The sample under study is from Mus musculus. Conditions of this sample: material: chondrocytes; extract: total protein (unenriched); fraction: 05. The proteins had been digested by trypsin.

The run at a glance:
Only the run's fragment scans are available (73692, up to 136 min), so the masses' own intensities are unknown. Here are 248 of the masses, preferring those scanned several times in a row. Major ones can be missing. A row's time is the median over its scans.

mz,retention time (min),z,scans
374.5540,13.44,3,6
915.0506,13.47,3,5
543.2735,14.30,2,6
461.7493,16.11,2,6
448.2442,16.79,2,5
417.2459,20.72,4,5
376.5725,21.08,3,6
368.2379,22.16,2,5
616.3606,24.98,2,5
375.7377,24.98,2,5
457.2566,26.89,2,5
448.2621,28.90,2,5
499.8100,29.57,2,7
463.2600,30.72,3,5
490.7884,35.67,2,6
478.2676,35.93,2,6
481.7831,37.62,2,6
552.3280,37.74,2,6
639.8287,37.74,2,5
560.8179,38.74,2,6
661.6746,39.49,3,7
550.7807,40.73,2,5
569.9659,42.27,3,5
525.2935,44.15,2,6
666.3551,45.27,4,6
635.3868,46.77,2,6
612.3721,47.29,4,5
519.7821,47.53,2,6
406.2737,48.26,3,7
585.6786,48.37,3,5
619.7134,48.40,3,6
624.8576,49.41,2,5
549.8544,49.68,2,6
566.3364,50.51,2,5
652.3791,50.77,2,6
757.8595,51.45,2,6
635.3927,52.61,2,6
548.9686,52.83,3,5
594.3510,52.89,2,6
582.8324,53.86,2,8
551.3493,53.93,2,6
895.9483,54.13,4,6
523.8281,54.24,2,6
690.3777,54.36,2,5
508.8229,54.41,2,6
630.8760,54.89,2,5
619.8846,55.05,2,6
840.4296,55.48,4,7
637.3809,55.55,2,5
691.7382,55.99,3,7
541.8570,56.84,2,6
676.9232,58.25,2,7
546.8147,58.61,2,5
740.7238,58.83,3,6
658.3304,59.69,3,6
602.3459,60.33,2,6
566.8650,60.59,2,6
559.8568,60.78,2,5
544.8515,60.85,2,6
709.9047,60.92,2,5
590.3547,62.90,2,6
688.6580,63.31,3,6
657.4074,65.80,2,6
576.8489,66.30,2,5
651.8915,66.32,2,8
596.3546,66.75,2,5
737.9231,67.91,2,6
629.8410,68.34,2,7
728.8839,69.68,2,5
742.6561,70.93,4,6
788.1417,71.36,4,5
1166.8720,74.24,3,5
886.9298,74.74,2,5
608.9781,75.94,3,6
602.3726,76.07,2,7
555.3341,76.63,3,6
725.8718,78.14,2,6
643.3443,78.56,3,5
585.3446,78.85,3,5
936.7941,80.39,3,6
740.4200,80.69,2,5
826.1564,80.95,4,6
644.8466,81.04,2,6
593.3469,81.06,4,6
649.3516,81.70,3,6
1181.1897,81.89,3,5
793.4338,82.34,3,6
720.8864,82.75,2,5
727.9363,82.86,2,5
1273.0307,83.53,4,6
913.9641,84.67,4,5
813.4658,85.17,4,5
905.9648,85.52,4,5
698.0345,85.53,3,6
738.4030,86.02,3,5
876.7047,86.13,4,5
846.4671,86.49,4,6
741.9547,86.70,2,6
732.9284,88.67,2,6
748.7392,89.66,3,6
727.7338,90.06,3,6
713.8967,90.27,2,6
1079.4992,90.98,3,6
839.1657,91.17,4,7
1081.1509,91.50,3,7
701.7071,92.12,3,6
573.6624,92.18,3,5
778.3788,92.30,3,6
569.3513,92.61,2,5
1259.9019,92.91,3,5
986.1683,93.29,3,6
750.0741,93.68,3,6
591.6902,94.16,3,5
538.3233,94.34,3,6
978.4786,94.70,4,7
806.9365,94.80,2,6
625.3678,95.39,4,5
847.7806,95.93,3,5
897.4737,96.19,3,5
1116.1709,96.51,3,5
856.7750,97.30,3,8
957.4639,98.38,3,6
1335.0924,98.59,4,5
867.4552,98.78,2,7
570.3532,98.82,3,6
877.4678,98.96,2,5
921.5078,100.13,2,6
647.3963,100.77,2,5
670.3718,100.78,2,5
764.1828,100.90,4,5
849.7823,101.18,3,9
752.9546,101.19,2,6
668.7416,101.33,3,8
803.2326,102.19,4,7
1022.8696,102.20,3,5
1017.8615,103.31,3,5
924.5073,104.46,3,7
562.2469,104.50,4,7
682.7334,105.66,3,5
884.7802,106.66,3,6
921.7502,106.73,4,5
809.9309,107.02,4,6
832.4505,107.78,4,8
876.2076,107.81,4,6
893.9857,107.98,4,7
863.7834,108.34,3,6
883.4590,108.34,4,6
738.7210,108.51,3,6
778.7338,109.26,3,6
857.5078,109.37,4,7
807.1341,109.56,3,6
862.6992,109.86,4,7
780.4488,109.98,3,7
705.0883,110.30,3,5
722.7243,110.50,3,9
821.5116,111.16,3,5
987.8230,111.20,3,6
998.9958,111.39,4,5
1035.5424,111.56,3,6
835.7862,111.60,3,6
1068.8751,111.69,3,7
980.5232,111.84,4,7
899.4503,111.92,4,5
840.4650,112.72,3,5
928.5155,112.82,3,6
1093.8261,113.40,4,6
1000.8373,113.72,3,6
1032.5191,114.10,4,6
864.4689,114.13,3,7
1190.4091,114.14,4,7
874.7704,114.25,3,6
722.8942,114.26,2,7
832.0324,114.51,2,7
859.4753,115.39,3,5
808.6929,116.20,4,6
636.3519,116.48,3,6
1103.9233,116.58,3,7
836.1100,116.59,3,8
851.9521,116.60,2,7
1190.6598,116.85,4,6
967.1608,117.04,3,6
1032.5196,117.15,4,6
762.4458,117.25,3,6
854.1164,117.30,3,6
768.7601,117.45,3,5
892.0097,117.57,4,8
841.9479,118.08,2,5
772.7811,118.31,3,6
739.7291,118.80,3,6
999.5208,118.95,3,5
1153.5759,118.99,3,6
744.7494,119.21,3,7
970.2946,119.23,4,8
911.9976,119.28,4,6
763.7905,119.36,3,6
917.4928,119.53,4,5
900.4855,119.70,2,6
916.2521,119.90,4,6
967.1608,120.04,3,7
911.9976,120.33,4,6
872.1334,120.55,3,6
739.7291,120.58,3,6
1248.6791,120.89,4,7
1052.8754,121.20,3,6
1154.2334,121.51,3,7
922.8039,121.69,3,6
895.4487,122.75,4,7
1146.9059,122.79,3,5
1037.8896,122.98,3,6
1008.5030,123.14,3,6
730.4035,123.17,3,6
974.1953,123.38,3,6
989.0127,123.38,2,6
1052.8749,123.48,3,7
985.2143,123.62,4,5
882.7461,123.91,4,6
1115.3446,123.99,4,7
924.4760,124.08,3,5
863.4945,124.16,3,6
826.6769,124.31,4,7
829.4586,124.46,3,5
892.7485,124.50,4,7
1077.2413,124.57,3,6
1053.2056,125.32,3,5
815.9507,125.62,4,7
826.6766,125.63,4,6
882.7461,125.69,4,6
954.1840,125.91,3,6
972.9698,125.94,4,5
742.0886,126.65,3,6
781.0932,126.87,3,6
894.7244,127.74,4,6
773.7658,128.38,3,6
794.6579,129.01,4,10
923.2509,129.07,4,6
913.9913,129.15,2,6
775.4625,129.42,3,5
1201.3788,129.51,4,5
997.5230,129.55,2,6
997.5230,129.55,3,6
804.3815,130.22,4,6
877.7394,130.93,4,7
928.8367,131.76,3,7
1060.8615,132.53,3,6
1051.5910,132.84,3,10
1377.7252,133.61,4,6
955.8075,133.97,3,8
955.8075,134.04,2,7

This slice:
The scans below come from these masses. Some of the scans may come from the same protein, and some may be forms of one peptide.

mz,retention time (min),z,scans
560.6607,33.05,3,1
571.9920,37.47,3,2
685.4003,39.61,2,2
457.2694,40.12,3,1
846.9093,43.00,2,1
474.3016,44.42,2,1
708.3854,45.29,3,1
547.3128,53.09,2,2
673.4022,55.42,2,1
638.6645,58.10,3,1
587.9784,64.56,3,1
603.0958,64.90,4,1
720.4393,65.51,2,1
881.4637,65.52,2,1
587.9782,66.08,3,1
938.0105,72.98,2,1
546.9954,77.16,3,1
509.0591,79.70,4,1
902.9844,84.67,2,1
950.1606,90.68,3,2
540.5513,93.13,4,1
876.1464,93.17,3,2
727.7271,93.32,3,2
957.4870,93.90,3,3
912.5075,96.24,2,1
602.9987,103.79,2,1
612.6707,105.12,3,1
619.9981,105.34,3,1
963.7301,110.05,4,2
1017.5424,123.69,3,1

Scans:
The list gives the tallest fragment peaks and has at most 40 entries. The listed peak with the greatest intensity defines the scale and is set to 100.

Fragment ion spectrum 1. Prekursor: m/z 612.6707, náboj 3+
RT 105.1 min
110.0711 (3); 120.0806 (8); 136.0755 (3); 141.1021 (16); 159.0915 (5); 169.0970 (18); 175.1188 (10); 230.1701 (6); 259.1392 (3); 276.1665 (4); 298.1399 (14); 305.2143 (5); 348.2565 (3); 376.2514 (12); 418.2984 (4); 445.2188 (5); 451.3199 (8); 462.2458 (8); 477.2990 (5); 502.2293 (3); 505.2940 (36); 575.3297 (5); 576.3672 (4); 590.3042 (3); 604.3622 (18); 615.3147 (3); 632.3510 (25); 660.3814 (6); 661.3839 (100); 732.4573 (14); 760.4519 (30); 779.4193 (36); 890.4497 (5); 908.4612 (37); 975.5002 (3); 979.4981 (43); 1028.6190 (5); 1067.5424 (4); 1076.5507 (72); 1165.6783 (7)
Labelled peaks:
- 175.1188: y1
- 276.1665: y2
- 462.2458: y3
- 575.3297: y4
- 632.3510: y5
- 779.4193: y6
- 908.4612: y7
- 979.4981: y8
- 1076.5507: y9
- 376.2514: b1
- 505.2940: b2
- 604.3622: b3
- 661.3839: b4
- 760.4519: b5
- 259.1392: y2-NH3
- 445.2188: y3-NH3
- 890.4497: y7-H2O
- 348.2565: a1
- 477.2990: a2
- 576.3672: a3
- 732.4573: a5
- 141.1021: int PA-CO
- 169.0970: int PA
- 298.1399: int PAE
- 502.2293: int PAEFG
- 615.3147: int PAEFGI
- 120.0806: imm(F)
- 159.0915: imm(W)
- 305.2143: cleaved tag
Candidate: (+304.21)-AEVGVPAEFGIWTR
Assignment confidence: confident

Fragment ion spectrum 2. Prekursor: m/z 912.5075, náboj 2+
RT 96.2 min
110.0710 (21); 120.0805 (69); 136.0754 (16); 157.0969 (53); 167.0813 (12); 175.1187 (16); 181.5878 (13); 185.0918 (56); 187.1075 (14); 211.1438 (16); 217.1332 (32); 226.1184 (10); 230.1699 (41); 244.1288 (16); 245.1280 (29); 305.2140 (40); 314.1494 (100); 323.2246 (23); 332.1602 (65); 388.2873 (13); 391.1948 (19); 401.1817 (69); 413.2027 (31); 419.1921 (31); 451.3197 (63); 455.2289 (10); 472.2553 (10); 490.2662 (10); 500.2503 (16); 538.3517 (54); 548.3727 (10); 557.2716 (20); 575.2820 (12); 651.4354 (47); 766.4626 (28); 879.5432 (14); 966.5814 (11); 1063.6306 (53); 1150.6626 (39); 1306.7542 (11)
Labelled peaks:
- 451.3197: y1
- 538.3517: y2
- 651.4354: y3
- 766.4626: y4
- 879.5432: y5
- 966.5814: y6
- 1063.6306: y7
- 1150.6626: y8
- 1306.7542: y10
- 185.0918: b2
- 332.1602: b3
- 419.1921: b4
- 575.2820: b6
- 167.0813: b2-H2O
- 314.1494: b3-H2O
- 401.1817: b4-H2O
- 500.2503: b5-H2O
- 557.2716: b6-H2O
- 157.0969: a2
- 391.1948: a4
- 187.1075: int SV
- 217.1332: int PF-CO
- 226.1184: int SVG-H2O
- 244.1288: int SVG
- 245.1280: int PF
- 413.2027: int PSLD
- 120.0805: imm(F)
- 305.2140: cleaved tag
Candidate: SPFSVGVSPSLDLSK(+304.21)
Assignment confidence: confident

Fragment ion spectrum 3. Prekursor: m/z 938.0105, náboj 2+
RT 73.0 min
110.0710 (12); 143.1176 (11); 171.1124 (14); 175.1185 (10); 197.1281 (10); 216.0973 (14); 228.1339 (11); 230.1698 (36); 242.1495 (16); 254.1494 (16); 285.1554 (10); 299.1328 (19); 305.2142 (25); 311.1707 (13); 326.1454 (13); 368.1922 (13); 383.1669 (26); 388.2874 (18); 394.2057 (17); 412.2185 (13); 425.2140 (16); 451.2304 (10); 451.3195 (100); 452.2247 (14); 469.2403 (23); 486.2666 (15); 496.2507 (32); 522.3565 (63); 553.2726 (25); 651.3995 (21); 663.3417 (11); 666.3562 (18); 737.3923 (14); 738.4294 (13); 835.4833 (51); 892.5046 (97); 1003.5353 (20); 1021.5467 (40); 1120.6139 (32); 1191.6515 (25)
Labelled peaks:
- 451.3195: y1
- 522.3565: y2
- 651.3995: y3
- 738.4294: y4
- 835.4833: y5
- 892.5046: y6
- 1021.5467: y7
- 1120.6139: y8
- 1191.6515: y9
- 1003.5353: y7-H2O
- 326.1454: b5-H2O
- 383.1669: b6-H2O
- 496.2507: b7-H2O
- 553.2726: b8-H2O
- 666.3562: b9-H2O
- 737.3923: b10-H2O
- 143.1176: int GL-CO
- 171.1124: int GL
- 216.0973: int GTG
- 228.1339: int GGL
- 242.1495: int GLA
- 285.1554: int GGLG
- 305.2142: cleaved tag
Candidate: GAGTGGLGLAVEGPSEAK(+304.21)
Assignment confidence: confident

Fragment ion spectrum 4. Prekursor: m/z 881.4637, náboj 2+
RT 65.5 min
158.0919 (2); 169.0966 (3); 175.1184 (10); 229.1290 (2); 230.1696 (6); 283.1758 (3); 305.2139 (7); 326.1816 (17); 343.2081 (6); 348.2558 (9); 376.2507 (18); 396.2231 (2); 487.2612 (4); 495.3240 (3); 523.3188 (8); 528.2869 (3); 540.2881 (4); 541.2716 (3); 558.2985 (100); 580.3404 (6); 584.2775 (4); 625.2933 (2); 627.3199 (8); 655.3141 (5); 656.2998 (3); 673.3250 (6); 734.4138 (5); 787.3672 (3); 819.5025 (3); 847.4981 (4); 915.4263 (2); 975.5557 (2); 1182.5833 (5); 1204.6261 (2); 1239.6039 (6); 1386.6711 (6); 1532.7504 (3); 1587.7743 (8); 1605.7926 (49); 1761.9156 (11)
Labelled peaks:
- 175.1184: y1
- 343.2081: y3
- 487.2612: y5
- 558.2985: y6
- 673.3250: y7
- 787.3672: y9
- 915.4263: y10
- 1182.5833: y13
- 1239.6039: y14
- 1386.6711: y15
- 376.2507: b1
- 523.3188: b2
- 580.3404: b3
- 734.4138: b5
- 847.4981: b6
- 975.5557: b7
- 1204.6261: b10
- 158.0919: y1-NH3
- 229.1290: y2-NH3
- 326.1816: y3-NH3
- 540.2881: y6-H2O
- 541.2716: y6-NH3
- 655.3141: y7-H2O
- 656.2998: y7-NH3
- 348.2558: a1
- 495.3240: a2
- 819.5025: a6
- 1761.9156: precursor
- 169.0966: int PA
- 396.2231: int PGLQ
- 305.2139: cleaved tag
Candidate: (+304.21)-AFGPGLQGGN(+0.98)AGSPAR
Assignment confidence: confident

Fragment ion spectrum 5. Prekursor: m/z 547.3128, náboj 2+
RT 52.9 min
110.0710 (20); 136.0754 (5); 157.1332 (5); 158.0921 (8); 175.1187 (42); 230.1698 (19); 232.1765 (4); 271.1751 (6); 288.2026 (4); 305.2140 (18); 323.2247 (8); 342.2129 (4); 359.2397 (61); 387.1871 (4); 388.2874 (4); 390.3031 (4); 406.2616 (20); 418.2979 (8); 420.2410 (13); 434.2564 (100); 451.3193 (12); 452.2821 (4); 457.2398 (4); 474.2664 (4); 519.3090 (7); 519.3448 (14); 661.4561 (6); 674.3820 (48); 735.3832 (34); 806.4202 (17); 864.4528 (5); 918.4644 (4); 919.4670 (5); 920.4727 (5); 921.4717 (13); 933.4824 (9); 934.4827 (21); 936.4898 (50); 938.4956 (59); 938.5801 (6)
Labelled peaks:
- 175.1187: y1
- 288.2026: y2
- 359.2397: y3
- 474.2664: y4
- 674.3820: y6
- 420.2410: b1
- 519.3090: b2
- 735.3832: b4
- 806.4202: b5
- 158.0921: y1-NH3
- 271.1751: y2-NH3
- 342.2129: y3-NH3
- 457.2398: y4-NH3
- 387.1871: int VTDA
- 305.2140: cleaved tag
Candidate: (+304.21)-DVTDAIR
Assignment confidence: confident

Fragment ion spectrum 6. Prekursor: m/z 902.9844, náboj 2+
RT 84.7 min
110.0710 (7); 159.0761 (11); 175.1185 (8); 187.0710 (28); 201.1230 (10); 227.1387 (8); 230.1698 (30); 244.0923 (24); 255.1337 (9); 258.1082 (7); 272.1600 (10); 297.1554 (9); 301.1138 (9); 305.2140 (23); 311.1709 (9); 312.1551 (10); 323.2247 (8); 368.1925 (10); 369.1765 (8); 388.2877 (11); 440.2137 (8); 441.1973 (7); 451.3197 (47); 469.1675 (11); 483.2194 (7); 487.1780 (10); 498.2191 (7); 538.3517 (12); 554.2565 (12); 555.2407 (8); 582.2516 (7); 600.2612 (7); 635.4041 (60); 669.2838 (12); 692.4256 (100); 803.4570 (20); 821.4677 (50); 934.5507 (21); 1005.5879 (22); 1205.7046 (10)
Labelled peaks:
- 451.3197: y1
- 538.3517: y2
- 635.4041: y3
- 692.4256: y4
- 821.4677: y5
- 934.5507: y6
- 1005.5879: y7
- 1205.7046: y9
- 187.0710: b2
- 244.0923: b3
- 487.1780: b6
- 600.2612: b7
- 803.4570: y5-H2O
- 469.1675: b6-H2O
- 582.2516: b7-H2O
- 669.2838: b8-H2O
- 159.0761: a2
- 201.1230: int LS
- 258.1082: int AGE
- 272.1600: int SLA
- 301.1138: int GEGG
- 305.2140: cleaved tag
Candidate: DAGEGGLSLAIEGPSK(+304.21)
Assignment confidence: confident

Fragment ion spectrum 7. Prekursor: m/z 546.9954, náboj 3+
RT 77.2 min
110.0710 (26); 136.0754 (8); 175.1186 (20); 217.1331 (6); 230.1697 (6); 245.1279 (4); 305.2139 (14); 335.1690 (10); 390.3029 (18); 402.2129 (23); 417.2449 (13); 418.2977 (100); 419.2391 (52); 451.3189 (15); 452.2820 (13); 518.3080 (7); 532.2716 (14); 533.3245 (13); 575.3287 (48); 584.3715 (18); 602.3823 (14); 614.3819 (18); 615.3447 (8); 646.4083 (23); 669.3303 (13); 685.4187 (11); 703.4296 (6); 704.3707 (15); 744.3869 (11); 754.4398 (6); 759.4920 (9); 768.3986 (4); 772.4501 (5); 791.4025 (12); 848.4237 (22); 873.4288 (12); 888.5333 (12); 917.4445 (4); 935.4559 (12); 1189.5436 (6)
Labelled peaks:
- 451.3189: y1
- 614.3819: y2
- 533.3245: b2
- 646.4083: b3
- 759.4920: b4
- 888.5333: b5
- 110.0710: imm(H)
- 136.0754: imm(Y)
- 305.2139: cleaved tag
Candidate: (+304.21)-DILIEHYK(+304.21)
Assignment confidence: probable
Apparently also in the isolation window: (+304.21)-FYEEVHDLER, charge 3, m/z 547.61; its peaks: y1 175.1186, y3 417.2449, y4 532.2716, b2 615.3447, y5 669.3303, b3 744.3869, y6 768.3986, b4 873.4288, y9 1189.5436

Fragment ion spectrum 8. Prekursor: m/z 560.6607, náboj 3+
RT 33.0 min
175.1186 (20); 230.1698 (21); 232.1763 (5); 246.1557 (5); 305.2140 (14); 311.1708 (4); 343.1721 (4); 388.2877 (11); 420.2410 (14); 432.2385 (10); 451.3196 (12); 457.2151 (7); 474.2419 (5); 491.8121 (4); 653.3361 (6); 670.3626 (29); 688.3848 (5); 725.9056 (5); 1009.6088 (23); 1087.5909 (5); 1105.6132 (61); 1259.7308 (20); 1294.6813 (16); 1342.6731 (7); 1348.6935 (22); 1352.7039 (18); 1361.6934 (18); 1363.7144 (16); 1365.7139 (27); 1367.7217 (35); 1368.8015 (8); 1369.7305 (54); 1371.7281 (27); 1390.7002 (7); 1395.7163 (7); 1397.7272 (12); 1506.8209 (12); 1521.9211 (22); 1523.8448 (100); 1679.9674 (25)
Labelled peaks:
- 175.1186: y1
- 246.1557: y2
- 474.2419: y4
- 670.3626: y6
- 420.2410: b1
- 343.1721: y3-NH3
- 457.2151: y4-NH3
- 653.3361: y6-NH3
- 1679.9674: precursor
- 305.2140: cleaved tag
Candidate: (+304.21)-DASK(+304.21)PVNNAR
Assignment confidence: probable

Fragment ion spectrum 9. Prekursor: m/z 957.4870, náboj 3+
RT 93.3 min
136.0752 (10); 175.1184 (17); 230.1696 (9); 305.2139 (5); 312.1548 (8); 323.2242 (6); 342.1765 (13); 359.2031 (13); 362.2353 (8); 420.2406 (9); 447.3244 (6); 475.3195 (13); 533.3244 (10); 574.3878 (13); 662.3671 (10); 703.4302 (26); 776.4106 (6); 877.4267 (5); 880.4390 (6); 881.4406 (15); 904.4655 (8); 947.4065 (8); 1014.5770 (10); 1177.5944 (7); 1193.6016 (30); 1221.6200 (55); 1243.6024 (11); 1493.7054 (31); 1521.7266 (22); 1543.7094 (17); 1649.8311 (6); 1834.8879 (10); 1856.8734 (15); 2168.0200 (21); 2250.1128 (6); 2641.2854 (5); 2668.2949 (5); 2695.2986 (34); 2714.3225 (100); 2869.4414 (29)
Labelled peaks:
- 175.1184: y1
- 359.2031: y3
- 1221.6200: y11
- 1521.7266: y14
- 1834.8879: y17
- 2168.0200: y20
- 362.2353: b1
- 475.3195: b2
- 574.3878: b3
- 703.4302: b4
- 1649.8311: b13
- 2250.1128: b19
- 342.1765: y3-NH3
- 447.3244: a2
- 136.0752: imm(Y)
- 305.2139: cleaved tag
Candidate: (+304.21)-GLVEPVDVVDNADGTQTVNYVPSR + a sodium ion in place of a proton (+21.982 Da) (site open)
Assignment confidence: possible

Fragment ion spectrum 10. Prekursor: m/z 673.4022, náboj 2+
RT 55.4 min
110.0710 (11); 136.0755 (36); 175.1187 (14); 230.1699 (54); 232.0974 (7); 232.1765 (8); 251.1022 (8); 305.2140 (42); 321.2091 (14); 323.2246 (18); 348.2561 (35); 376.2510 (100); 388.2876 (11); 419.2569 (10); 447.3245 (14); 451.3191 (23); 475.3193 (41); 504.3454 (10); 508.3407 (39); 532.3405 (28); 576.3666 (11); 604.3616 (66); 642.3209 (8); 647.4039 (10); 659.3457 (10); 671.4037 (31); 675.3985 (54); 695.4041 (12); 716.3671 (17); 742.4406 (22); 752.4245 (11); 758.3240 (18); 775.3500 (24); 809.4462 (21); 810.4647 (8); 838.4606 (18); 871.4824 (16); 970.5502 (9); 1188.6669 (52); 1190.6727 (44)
Labelled peaks:
- 451.3191: y1
- 508.3407: y2
- 671.4037: y3
- 742.4406: y4
- 871.4824: y5
- 970.5502: y6
- 376.2510: b1
- 475.3193: b2
- 604.3616: b3
- 675.3985: b4
- 838.4606: b5
- 348.2561: a1
- 447.3245: a2
- 576.3666: a3
- 647.4039: a4
- 810.4647: a5
- 136.0755: imm(Y)
- 305.2140: cleaved tag
Candidate: (+304.21)-AVEAYGK(+304.21)
Assignment confidence: confident

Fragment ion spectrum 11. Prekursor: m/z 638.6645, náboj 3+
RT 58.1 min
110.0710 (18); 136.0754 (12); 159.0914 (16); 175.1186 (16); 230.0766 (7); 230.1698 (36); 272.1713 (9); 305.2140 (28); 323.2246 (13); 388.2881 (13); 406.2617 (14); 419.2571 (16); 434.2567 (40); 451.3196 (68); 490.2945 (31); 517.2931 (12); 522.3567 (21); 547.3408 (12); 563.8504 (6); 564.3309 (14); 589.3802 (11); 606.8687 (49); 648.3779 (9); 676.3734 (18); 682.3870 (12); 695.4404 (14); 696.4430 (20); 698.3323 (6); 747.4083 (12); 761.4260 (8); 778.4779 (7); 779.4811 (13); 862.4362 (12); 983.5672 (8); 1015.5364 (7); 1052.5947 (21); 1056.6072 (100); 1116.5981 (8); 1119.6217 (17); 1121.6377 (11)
Labelled peaks:
- 451.3196: y1
- 522.3567: y2
- 682.3870: y3
- 419.2571: b1
- 490.2945: b2
- 676.3734: b3
- 747.4083: b4
- 862.4362: b5
- 648.3779: a3
- 159.0914: imm(W)
- 305.2140: cleaved tag
Candidate: (+304.21)-NAWADNANAC(+57.02)AK(+304.21)
Assignment confidence: confident

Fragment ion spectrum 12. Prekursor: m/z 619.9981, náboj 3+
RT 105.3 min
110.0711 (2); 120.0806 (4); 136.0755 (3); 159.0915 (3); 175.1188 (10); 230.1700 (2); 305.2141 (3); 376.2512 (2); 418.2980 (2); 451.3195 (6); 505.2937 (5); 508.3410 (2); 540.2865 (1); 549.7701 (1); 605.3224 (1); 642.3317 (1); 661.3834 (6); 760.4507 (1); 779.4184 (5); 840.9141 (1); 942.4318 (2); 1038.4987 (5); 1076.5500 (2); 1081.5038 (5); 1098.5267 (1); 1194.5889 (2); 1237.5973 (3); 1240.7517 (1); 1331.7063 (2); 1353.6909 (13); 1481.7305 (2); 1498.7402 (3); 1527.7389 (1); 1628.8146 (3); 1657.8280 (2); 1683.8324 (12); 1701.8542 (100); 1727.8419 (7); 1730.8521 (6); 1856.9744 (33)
Labelled peaks:
- 175.1188: y1
- 779.4184: y6
- 1098.5267: y9
- 549.7701: y9++
- 1353.6909: y12
- 376.2512: b1
- 505.2937: b2
- 661.3834: b4
- 760.4507: b5
- 1081.5038: y9-NH3
- 1237.5973: y11-NH3
- 120.0806: imm(F)
- 159.0915: imm(W)
- 305.2141: cleaved tag
Candidate: (+304.21)-AEVGVPAEFGIWTR and a sodium ion in place of a proton (+21.982 Da), position not fixed by the fragments
Assignment confidence: possible

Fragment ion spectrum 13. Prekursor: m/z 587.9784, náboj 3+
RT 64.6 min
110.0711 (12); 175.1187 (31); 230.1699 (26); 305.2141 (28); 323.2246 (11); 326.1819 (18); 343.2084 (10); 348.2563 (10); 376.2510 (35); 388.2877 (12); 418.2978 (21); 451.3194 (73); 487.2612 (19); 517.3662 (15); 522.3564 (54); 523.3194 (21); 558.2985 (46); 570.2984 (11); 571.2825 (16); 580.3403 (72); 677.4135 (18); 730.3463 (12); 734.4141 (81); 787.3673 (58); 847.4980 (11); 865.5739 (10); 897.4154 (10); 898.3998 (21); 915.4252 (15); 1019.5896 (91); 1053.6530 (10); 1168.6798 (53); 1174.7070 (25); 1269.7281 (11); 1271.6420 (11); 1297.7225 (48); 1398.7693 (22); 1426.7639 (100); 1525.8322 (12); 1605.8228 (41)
The same neutral mass as scan 4, at another charge. The peaks in common include that scan's b5, b6, y1, y3, y5, y6, y9 and y10.
Labelled peaks:
- 175.1187: y1
- 343.2084: y3
- 487.2612: y5
- 558.2985: y6
- 730.3463: y8
- 787.3673: y9
- 915.4252: y10
- 376.2510: b1
- 523.3194: b2
- 580.3403: b3
- 734.4141: b5
- 847.4980: b6
- 326.1819: y3-NH3
- 897.4154: y10-H2O
- 898.3998: y10-NH3
- 348.2563: a1
- 305.2141: cleaved tag
Candidate: (+304.21)-AFGPGLQGGN(+0.98)AGSPAR
Assignment confidence: confident

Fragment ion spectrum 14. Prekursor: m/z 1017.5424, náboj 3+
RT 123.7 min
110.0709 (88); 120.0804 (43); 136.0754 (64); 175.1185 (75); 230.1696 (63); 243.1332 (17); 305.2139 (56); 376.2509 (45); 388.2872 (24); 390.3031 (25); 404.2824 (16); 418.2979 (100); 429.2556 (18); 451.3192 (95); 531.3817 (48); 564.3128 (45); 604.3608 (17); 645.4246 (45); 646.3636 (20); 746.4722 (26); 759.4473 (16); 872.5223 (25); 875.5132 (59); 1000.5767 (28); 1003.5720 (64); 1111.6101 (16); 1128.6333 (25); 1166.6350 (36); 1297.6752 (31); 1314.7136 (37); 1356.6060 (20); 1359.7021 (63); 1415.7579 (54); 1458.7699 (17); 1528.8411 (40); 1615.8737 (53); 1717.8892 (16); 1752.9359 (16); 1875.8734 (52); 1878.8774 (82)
Labelled peaks:
- 175.1185: y1
- 872.5223: y8
- 1000.5767: y9
- 1128.6333: y10
- 1314.7136: y11
- 1415.7579: y12
- 1528.8411: y13
- 1615.8737: y14
- 1752.9359: y15
- 418.2979: b1
- 531.3817: b2
- 645.4246: b3
- 746.4722: b4
- 875.5132: b5
- 1003.5720: b6
- 1166.6350: b7
- 1297.6752: b8
- 1111.6101: y10-NH3
- 1717.8892: b12-H2O
- 390.3031: a1
- 243.1332: int LE
- 110.0709: imm(H)
- 136.0754: imm(Y)
- 305.2139: cleaved tag
Candidate: (+304.21)-IINTEQYMHSLTWQQALTGLLER as its M+1 isotope
Assignment confidence: confident

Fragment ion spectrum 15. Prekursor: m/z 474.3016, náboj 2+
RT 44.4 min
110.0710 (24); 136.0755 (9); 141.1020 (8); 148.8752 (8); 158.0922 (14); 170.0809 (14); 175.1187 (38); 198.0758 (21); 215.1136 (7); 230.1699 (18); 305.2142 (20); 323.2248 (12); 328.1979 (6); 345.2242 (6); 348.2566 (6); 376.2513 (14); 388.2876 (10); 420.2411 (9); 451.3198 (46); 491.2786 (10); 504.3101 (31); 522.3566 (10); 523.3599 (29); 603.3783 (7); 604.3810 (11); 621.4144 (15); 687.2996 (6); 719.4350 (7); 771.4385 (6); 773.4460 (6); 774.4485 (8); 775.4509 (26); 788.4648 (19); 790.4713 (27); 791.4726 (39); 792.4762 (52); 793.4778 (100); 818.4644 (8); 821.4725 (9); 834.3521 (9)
Labelled peaks: -
Candidate: no peptide assigned

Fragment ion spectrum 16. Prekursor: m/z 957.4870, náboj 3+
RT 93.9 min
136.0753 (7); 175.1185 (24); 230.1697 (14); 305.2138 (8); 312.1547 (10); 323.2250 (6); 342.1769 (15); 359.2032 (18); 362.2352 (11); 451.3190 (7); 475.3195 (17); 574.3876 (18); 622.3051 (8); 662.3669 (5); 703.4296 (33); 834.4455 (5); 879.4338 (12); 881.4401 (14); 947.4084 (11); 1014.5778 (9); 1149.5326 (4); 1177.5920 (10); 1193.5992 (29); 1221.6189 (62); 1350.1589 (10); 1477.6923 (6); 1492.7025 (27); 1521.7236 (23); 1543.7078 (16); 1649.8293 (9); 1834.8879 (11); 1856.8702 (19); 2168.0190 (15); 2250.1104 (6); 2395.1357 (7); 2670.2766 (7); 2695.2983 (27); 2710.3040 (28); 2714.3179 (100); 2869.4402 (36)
Labelled peaks:
- 175.1185: y1
- 359.2032: y3
- 834.4455: y7
- 1221.6189: y11
- 1521.7236: y14
- 1856.8702: y17
- 2168.0190: y20
- 362.2352: b1
- 475.3195: b2
- 574.3876: b3
- 703.4296: b4
- 1014.5778: b7
- 1649.8293: b13
- 2250.1104: b19
- 342.1769: y3-NH3
- 312.1547: int PVD
- 136.0753: imm(Y)
- 305.2138: cleaved tag
Candidate: (+304.21)-GLVEPVDVVDNADGTQTVNYVPSR with a sodium ion in place of a proton (+21.982 Da) (unlocalised)
Assignment confidence: possible

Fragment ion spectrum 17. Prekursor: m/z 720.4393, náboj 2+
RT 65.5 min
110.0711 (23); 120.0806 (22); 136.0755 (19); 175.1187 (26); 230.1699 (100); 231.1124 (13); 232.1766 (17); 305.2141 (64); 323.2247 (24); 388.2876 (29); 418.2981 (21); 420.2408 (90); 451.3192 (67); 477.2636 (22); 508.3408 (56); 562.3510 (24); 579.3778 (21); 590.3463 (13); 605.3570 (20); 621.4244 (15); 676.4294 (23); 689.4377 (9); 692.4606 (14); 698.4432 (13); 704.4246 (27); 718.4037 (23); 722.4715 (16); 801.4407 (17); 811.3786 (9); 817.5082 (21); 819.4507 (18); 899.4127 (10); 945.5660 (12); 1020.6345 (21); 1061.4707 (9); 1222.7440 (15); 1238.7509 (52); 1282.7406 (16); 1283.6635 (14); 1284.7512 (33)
Labelled peaks:
- 451.3192: y1
- 508.3408: y2
- 621.4244: y3
- 722.4715: y4
- 1020.6345: y7
- 420.2408: b1
- 477.2636: b2
- 590.3463: b3
- 718.4037: b4
- 819.4507: b5
- 801.4407: b5-H2O
- 562.3510: a3
- 305.2141: cleaved tag
Candidate: (+304.21)-N(+0.98)GIQTIGK(+304.21)
Assignment confidence: confident

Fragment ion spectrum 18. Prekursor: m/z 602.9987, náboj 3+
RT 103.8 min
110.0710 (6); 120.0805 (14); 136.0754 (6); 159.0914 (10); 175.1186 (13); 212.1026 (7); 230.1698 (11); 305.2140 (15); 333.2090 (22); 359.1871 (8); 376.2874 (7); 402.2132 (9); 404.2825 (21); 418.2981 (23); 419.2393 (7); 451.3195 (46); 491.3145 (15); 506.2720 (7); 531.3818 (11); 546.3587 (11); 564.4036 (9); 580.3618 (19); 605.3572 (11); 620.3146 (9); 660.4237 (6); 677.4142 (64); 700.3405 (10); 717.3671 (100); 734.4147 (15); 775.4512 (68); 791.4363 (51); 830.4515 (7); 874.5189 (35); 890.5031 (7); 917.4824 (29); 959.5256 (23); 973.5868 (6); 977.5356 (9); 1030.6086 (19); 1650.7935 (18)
Labelled peaks:
- 175.1186: y1
- 419.2393: y3
- 506.2720: y4
- 620.3146: y5
- 717.3671: y6
- 359.1871: y6++
- 830.4515: y7
- 917.4824: y8
- 404.2825: b1
- 491.3145: b2
- 734.4147: b4
- 791.4363: b5
- 890.5031: b6
- 977.5356: b7
- 402.2132: y3-NH3
- 700.3405: y6-NH3
- 959.5256: b7-H2O
- 376.2874: a1
- 212.1026: int PN
- 120.0805: imm(F)
- 159.0914: imm(W)
- 305.2140: cleaved tag
Candidate: (+304.21)-VSWGGVSIPNSPFR
Assignment confidence: confident

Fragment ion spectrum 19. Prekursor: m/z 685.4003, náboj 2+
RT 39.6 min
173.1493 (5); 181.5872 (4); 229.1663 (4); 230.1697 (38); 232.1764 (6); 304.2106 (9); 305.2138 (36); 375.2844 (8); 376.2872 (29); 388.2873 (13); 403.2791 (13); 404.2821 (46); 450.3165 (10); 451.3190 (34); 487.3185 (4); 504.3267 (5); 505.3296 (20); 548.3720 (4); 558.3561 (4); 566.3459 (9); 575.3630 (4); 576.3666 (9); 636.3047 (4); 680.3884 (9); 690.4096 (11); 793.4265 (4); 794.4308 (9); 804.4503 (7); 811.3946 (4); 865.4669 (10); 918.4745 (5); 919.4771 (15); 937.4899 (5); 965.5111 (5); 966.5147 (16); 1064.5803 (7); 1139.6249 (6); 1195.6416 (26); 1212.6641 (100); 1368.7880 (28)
Labelled peaks:
- 451.3190: y1
- 566.3459: y2
- 680.3884: y3
- 794.4308: y4
- 865.4669: y5
- 966.5147: y6
- 404.2821: b1
- 505.3296: b2
- 576.3666: b3
- 690.4096: b4
- 804.4503: b5
- 919.4771: b6
- 487.3185: b2-H2O
- 558.3561: b3-H2O
- 376.2872: a1
- 548.3720: a3
- 305.2138: cleaved tag
Candidate: (+304.21)-VTANNDK(+304.21)
Assignment confidence: confident

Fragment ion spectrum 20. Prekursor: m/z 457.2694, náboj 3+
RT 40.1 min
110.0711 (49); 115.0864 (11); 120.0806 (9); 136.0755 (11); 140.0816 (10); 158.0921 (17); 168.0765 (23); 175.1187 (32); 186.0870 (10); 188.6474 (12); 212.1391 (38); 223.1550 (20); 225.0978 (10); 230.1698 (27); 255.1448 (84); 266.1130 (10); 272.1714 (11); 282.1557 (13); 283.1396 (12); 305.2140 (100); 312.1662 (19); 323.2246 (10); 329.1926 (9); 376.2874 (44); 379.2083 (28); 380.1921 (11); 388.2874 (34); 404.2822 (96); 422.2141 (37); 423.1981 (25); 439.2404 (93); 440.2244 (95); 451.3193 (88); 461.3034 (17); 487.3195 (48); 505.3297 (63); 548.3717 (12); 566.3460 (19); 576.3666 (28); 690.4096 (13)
The same neutral mass as scan 19, in a different charge state and at about the same time. The peaks in common include that scan's b1, b2, b3, b4, y1 and y2.
Labelled peaks:
- 451.3193: y1
- 566.3460: y2
- 404.2822: b1
- 505.3297: b2
- 576.3666: b3
- 690.4096: b4
- 487.3195: b2-H2O
- 376.2874: a1
- 548.3717: a3
- 305.2140: cleaved tag
Candidate: (+304.21)-VTANNDK(+304.21)
Assignment confidence: confident

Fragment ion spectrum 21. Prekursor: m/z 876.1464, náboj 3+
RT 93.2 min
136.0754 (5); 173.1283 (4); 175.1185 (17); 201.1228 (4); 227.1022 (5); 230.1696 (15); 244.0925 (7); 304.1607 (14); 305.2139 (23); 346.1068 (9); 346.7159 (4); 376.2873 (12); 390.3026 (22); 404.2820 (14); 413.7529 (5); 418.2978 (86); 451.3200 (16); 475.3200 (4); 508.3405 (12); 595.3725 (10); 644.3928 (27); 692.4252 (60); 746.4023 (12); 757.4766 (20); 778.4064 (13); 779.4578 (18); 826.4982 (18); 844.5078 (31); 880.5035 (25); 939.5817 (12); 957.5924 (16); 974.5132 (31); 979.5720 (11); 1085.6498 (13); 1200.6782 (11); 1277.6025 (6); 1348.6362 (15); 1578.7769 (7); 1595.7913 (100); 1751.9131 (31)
Labelled peaks:
- 451.3200: y1
- 508.3405: y2
- 595.3725: y3
- 692.4252: y4
- 346.7159: y4++
- 779.4578: y5
- 880.5035: y6
- 979.5720: y7
- 418.2978: b1
- 644.3928: b3
- 757.4766: b4
- 844.5078: b5
- 957.5924: b6
- 1085.6498: b7
- 1200.6782: b8
- 826.4982: b5-H2O
- 939.5817: b6-H2O
- 390.3026: a1
- 173.1283: int IS-CO
- 201.1228: int IS
- 227.1022: int PE
- 244.0925: int QD
- 305.2139: cleaved tag
Candidate: (+304.21)-IPEISIQDM(+15.99)TAQVTSPSGK(+304.21)
Assignment confidence: confident
Apparently also in the isolation window: (+304.21)-VAGMDVELTVEER, charge 2, m/z 876.46; its peaks: y1 175.1185, y2 304.1607, b2 475.3200, y6 746.4023, b5 778.4064, y8 974.5132, y11 1277.6025, y12 1348.6362

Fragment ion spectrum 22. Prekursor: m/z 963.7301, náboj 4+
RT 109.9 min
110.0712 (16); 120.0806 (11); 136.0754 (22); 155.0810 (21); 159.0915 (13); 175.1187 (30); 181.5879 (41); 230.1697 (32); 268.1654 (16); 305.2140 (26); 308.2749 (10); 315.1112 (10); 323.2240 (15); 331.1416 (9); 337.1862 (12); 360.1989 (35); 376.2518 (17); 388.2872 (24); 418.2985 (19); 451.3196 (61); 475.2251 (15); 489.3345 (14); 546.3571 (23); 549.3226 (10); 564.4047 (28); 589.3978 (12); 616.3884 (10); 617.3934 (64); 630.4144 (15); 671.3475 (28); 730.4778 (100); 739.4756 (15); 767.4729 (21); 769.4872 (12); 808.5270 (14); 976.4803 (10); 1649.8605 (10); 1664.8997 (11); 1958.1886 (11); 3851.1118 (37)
Labelled peaks:
- 175.1187: y1
- 360.1989: y3
- 475.2251: y4
- 671.3475: y6
- 1649.8605: y12
- 376.2518: b1
- 489.3345: b2
- 546.3571: b3
- 617.3934: b4
- 730.4778: b5
- 589.3978: a4
- 268.1654: int PGL
- 331.1416: int GLC(+57.02)
- 159.0915: imm(W)
- 305.2140: cleaved tag
Candidate: (+304.21)-ALGALVDSC(+57.02)APGLC(+57.02)PDWDSWDASK(+304.21)PVN(+0.98)NAR
Assignment confidence: probable

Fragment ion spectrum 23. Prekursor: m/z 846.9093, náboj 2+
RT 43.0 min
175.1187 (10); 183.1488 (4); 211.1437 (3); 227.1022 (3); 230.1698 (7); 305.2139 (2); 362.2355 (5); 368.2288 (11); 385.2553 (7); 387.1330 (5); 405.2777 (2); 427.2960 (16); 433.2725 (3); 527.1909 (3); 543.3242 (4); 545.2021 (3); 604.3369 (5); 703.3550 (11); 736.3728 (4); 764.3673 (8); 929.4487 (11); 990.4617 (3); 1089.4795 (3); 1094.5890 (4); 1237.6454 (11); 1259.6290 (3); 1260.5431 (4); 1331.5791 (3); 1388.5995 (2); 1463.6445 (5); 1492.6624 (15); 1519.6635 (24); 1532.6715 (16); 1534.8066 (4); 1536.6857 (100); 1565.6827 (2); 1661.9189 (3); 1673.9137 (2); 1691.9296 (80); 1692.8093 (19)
Labelled peaks:
- 175.1187: y1
- 385.2553: y3
- 543.3242: y5
- 703.3550: y6
- 929.4487: y8
- 1089.4795: y9
- 1260.5431: y11
- 1331.5791: y12
- 362.2355: b1
- 433.2725: b2
- 604.3369: b4
- 764.3673: b5
- 990.4617: b7
- 368.2288: y3-NH3
- 1388.5995: b11-NH3
- 405.2777: a2
- 736.3728: a5
- 1692.8093: precursor
- 387.1330: int C(+57.02)PE
- 545.2021: int PEC(+57.02)GT
- 305.2139: cleaved tag
Candidate: (+304.21)-GAGNC(+57.02)PEC(+57.02)GTPLR
Assignment confidence: confident

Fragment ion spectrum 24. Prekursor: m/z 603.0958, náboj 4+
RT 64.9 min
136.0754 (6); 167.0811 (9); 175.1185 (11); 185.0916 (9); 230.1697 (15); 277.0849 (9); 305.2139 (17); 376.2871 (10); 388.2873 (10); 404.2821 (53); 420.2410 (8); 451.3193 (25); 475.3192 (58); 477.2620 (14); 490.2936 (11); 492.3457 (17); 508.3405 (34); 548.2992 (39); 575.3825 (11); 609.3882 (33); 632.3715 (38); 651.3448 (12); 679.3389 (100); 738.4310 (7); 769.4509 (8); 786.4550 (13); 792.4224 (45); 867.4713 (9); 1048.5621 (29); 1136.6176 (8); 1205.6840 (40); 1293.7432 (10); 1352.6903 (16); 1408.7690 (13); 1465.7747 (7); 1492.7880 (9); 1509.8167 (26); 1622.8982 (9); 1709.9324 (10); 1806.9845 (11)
Labelled peaks:
- 175.1185: y1
- 632.3715: y6
- 1293.7432: y9
- 1408.7690: y10
- 1509.8167: y11
- 1622.8982: y12
- 1709.9324: y13
- 1806.9845: y14
- 404.2821: b1
- 475.3192: b2
- 1492.7880: y11-NH3
- 769.4509: b5-H2O
- 376.2871: a1
- 575.3825: a3
- 305.2139: cleaved tag
Candidate: (+304.21)-VAQPSITDNK(+304.21)DGTVTVR
Assignment confidence: confident
Apparently also in the isolation window: (+304.21)-GDAMIM(+15.99)EETGK(+304.21), charge 3, m/z 602.65; its peaks: y1 451.3193, b2 477.2620, y2 508.3405, b3 548.2992, y3 609.3882, b4 679.3389, y4 738.4310, b5 792.4224, y5 867.4713

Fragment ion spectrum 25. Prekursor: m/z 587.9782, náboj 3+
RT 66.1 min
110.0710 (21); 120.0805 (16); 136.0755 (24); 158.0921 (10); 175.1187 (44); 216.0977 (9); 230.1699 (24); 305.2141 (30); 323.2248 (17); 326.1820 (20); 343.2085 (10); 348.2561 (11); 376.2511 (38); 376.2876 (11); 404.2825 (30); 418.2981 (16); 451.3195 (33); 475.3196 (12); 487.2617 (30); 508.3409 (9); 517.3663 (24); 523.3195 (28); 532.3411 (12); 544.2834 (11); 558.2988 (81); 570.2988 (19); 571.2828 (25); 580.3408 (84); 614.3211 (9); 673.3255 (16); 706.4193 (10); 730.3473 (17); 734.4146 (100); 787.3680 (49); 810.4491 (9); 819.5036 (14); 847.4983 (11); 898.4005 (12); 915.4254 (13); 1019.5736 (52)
The same neutral mass as scan 4, in a different charge state. The peaks in common include that scan's b6, y1, y3, y5, y6, y7, y9 and y10.
Labelled peaks:
- 175.1187: y1
- 343.2085: y3
- 487.2617: y5
- 558.2988: y6
- 673.3255: y7
- 730.3473: y8
- 787.3680: y9
- 915.4254: y10
- 376.2511: b1
- 523.3195: b2
- 580.3408: b3
- 734.4146: b5
- 847.4983: b6
- 158.0921: y1-NH3
- 326.1820: y3-NH3
- 898.4005: y10-NH3
- 348.2561: a1
- 706.4193: a5
- 819.5036: a6
- 216.0977: int AGS
- 120.0805: imm(F)
- 305.2141: cleaved tag
Candidate: (+304.21)-AFGPGLQGGN(+0.98)AGSPAR
Assignment confidence: confident

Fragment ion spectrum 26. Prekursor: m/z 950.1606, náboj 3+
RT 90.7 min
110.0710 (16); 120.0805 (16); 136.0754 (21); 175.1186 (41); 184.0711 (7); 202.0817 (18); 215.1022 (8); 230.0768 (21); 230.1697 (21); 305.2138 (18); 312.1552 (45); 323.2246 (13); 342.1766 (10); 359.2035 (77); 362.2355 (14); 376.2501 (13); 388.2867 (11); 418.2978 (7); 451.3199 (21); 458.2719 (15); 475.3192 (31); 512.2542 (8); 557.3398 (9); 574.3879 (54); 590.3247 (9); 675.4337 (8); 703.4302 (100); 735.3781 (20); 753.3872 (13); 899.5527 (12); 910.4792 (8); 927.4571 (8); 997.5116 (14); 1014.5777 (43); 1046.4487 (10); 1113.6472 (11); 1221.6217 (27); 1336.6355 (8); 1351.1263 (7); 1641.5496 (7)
Labelled peaks:
- 175.1186: y1
- 359.2035: y3
- 458.2719: y4
- 735.3781: y6
- 1221.6217: y11
- 362.2355: b1
- 475.3192: b2
- 574.3879: b3
- 703.4302: b4
- 899.5527: b6
- 1014.5777: b7
- 1113.6472: b8
- 342.1766: y3-NH3
- 675.4337: a4
- 202.0817: int DN-CO
- 215.1022: int VD
- 230.0768: int DN
- 312.1552: int PVD
- 136.0754: imm(Y)
- 305.2138: cleaved tag
Candidate: (+304.21)-GLVEPVDVVDNADGTQTVNYVPSR
Assignment confidence: confident

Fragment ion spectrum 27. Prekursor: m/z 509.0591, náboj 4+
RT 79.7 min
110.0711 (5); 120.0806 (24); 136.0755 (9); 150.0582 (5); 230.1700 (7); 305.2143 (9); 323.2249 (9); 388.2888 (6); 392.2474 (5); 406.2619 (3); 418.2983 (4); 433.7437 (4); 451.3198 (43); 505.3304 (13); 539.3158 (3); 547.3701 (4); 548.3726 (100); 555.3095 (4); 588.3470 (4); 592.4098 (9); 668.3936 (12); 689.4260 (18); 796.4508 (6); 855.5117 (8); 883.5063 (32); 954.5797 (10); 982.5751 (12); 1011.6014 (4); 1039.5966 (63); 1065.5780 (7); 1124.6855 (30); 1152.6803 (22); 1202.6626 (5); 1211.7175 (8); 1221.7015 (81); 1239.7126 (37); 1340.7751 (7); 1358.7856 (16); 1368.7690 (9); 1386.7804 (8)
Labelled peaks:
- 451.3198: y1
- 548.3726: y2
- 539.3158: y12+++
- 418.2983: b1
- 689.4260: b3
- 883.5063: b5
- 982.5751: b6
- 1039.5966: b7
- 1152.6803: b8
- 1239.7126: b9
- 1386.7804: b10
- 433.7437: b5-NH3++
- 1221.7015: b9-H2O
- 1368.7690: b10-H2O
- 855.5117: a5
- 954.5797: a6
- 1011.6014: a7
- 1124.6855: a8
- 1211.7175: a9
- 1358.7856: a10
- 110.0711: imm(H)
- 120.0806: imm(F)
- 305.2143: cleaved tag
Candidate: (+304.21)-LRN(+0.98)GHVGISFVPK(+304.21)
Assignment confidence: confident

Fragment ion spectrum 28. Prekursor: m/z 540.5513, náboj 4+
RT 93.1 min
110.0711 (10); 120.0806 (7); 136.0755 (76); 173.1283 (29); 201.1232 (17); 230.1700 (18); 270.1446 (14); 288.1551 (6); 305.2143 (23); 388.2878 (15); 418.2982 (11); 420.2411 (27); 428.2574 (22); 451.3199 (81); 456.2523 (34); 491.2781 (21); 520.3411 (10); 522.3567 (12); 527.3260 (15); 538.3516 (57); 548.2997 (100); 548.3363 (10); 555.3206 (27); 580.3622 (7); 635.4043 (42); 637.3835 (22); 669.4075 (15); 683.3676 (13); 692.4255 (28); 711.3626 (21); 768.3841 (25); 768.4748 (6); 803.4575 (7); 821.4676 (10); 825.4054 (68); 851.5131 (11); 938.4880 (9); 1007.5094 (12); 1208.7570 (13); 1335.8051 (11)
Labelled peaks:
- 451.3199: y1
- 538.3516: y2
- 635.4043: y3
- 692.4255: y4
- 821.4676: y5
- 420.2411: b1
- 491.2781: b2
- 548.2997: b3
- 711.3626: b4
- 768.3841: b5
- 825.4054: b6
- 938.4880: b7
- 520.3411: y2-H2O
- 803.4575: y5-H2O
- 1007.5094: b8-H2O
- 683.3676: a4
- 173.1283: int LS-CO
- 201.1232: int LS
- 270.1446: int SLS-H2O
- 288.1551: int SLS
- 136.0755: imm(Y)
- 305.2143: cleaved tag
Candidate: (+304.21)-DAGYGGLSLSIEGPSK(+304.21)
Assignment confidence: confident

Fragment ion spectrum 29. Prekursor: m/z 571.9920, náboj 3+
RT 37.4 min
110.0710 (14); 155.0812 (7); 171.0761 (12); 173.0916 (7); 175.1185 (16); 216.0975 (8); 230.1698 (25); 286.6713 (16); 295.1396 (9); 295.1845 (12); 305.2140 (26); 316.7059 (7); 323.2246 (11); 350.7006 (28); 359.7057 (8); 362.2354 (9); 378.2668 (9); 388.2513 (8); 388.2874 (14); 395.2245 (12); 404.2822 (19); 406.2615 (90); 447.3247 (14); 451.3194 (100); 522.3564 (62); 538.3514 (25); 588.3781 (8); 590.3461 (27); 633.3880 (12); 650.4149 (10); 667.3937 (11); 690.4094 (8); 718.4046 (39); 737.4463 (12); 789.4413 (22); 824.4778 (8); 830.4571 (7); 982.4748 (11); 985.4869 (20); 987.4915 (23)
Labelled peaks:
- 451.3194: y1
- 522.3564: y2
- 650.4149: y3
- 737.4463: y4
- 824.4778: y5
- 406.2615: b1
- 590.3461: b3
- 718.4046: b4
- 789.4413: b5
- 633.3880: y3-NH3
- 378.2668: a1
- 690.4094: a4
- 155.0812: int AT-H2O
- 173.0916: int AT
- 216.0975: int SQ
- 305.2140: cleaved tag
Candidate: (+304.21)-TPSQATSSQAK(+304.21)
Assignment confidence: confident

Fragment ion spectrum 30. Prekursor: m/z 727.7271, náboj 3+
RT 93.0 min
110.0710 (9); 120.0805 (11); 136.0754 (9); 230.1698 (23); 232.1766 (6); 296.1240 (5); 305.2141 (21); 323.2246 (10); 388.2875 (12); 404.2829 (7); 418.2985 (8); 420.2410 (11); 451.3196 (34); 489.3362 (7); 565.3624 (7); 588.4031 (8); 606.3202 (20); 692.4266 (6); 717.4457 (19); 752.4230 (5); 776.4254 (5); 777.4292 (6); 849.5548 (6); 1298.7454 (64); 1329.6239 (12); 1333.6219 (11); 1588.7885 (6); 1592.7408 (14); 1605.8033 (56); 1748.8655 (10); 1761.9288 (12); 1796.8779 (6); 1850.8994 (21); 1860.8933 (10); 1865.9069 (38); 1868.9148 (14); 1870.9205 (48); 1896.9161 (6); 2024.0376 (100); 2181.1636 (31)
Labelled peaks:
- 451.3196: y1
- 692.4266: y4
- 1761.9288: y15
- 420.2410: b1
- 2181.1636: precursor
- 136.0754: imm(Y)
- 305.2141: cleaved tag
Candidate: (+304.21)-DAGYGGLSLSIEGPSK(+304.21) plus a sodium ion in place of a proton (+21.982 Da), site not determined
Assignment confidence: unlikely

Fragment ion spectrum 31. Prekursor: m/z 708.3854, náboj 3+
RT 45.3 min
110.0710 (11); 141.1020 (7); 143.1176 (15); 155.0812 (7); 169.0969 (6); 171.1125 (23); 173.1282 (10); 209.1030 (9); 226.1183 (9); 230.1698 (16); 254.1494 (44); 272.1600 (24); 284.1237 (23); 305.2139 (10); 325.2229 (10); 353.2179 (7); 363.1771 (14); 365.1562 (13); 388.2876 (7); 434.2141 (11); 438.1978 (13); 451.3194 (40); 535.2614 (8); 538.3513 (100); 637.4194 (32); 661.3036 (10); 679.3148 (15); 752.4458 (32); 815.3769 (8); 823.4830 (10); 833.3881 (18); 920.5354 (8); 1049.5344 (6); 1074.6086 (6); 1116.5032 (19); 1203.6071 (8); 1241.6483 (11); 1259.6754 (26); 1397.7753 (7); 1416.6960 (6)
Labelled peaks:
- 451.3194: y1
- 538.3513: y2
- 637.4194: y3
- 752.4458: y4
- 823.4830: y5
- 920.5354: y6
- 1074.6086: y8
- 171.1125: b2
- 272.1600: b3
- 1049.5344: b11
- 1203.6071: b13
- 254.1494: b3-H2O
- 353.2179: b4-H2O
- 143.1176: a2
- 141.1020: int PA-CO
- 155.0812: int GP
- 169.0969: int PA
- 209.1030: int HA
- 226.1183: int PQ
- 284.1237: int PAD
- 363.1771: int PQH
- 434.2141: int PQHA
- 438.1978: int PGPAD
- 535.2614: int PQHAT
- 110.0710: imm(H)
- 305.2139: cleaved tag
Candidate: VATVPQHATSGPGPADVSK(+304.21)
Assignment confidence: confident

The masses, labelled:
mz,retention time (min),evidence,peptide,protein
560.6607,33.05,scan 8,(+304.21)-DASK(+304.21)PVNNAR,Flna
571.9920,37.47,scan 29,(+304.21)-TPSQATSSQAK(+304.21),Mboat7
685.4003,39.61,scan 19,(+304.21)-VTANNDK(+304.21),Flna
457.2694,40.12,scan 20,(+304.21)-VTANNDK(+304.21),Flna
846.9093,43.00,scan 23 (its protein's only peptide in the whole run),(+304.21)-GAGNC(+57.02)PEC(+57.02)GTPLR,Mnat1 (rests on one peptide)
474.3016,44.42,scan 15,unknown,-
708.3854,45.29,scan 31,VATVPQHATSGPGPADVSK(+304.21),Flna
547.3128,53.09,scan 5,(+304.21)-DVTDAIR,Nt5dc2
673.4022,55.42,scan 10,(+304.21)-AVEAYGK(+304.21),Sgcd
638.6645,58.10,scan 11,(+304.21)-NAWADNANAC(+57.02)AK(+304.21),Sacm1l
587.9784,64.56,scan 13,(+304.21)-AFGPGLQGGN(+0.98)AGSPAR,Flna
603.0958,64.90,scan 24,(+304.21)-VAQPSITDNK(+304.21)DGTVTVR,Flna
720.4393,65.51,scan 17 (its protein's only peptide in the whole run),(+304.21)-N(+0.98)GIQTIGK(+304.21),Crispld1 (rests on one peptide)
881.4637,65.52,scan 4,(+304.21)-AFGPGLQGGN(+0.98)AGSPAR,Flna
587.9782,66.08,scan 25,(+304.21)-AFGPGLQGGN(+0.98)AGSPAR,Flna
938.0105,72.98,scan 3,GAGTGGLGLAVEGPSEAK(+304.21),Flna
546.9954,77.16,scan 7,(+304.21)-DILIEHYK(+304.21),Nt5dc2
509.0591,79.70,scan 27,(+304.21)-LRN(+0.98)GHVGISFVPK(+304.21),Flna
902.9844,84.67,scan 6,DAGEGGLSLAIEGPSK(+304.21),Flna
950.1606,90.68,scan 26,(+304.21)-GLVEPVDVVDNADGTQTVNYVPSR,Flna
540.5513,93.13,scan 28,(+304.21)-DAGYGGLSLSIEGPSK(+304.21),Flna
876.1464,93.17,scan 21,(+304.21)-IPEISIQDM(+15.99)TAQVTSPSGK(+304.21),Flna
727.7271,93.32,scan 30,(+304.21)-DAGYGGLSLSIEGPSK(+304.21) with a sodium ion in place of a proton (+21.982 Da); the site is not settled (only a guess),"Flna, if the peptide is right"
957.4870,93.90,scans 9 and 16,(+304.21)-GLVEPVDVVDNADGTQTVNYVPSR with a sodium ion in place of a proton (+21.982 Da); the site is not settled (only a guess),"Flna, if the peptide is right"
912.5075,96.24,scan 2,SPFSVGVSPSLDLSK(+304.21),Flna
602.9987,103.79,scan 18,(+304.21)-VSWGGVSIPNSPFR,Flna
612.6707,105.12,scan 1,(+304.21)-AEVGVPAEFGIWTR,Flna
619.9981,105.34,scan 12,(+304.21)-AEVGVPAEFGIWTR with a sodium ion in place of a proton (+21.982 Da) (unlocalised) (only a guess),"Flna, if the peptide is right"
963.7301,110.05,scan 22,(+304.21)-ALGALVDSC(+57.02)APGLC(+57.02)PDWDSWDASK(+304.21)PVN(+0.98)NAR,Flna
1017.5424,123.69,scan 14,(+304.21)-IINTEQYMHSLTWQQALTGLLER as its M+1 isotope,Nt5dc2

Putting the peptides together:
- Scans 1, 2, 3, 4, 6, 8, 13, 18, 19, 20, 21, 22, 24, 25, 26, 27, 28 and 31: 15 peptides of Filamin-A (Flna, Q8BTM8). These scans cover residues 197-226, 332-338, 747-760, 959-973, 1072-1087, 1382-1399, 1492-1515, 1815-1831, 1892-1907, 2002-2014, 2074-2089, 2166-2184, 2251-2264 and 2541-2559 of its 2647 residues. Scans 9, 12, 16 and 30 may belong here too.
- Scans 5, 7 and 14: 3 peptides of 5'-nucleotidase domain containing 2 (Nt5dc2, A0A2I3BR81). These scans cover residues 128-135, 251-257 and 421-443 of its 553 residues.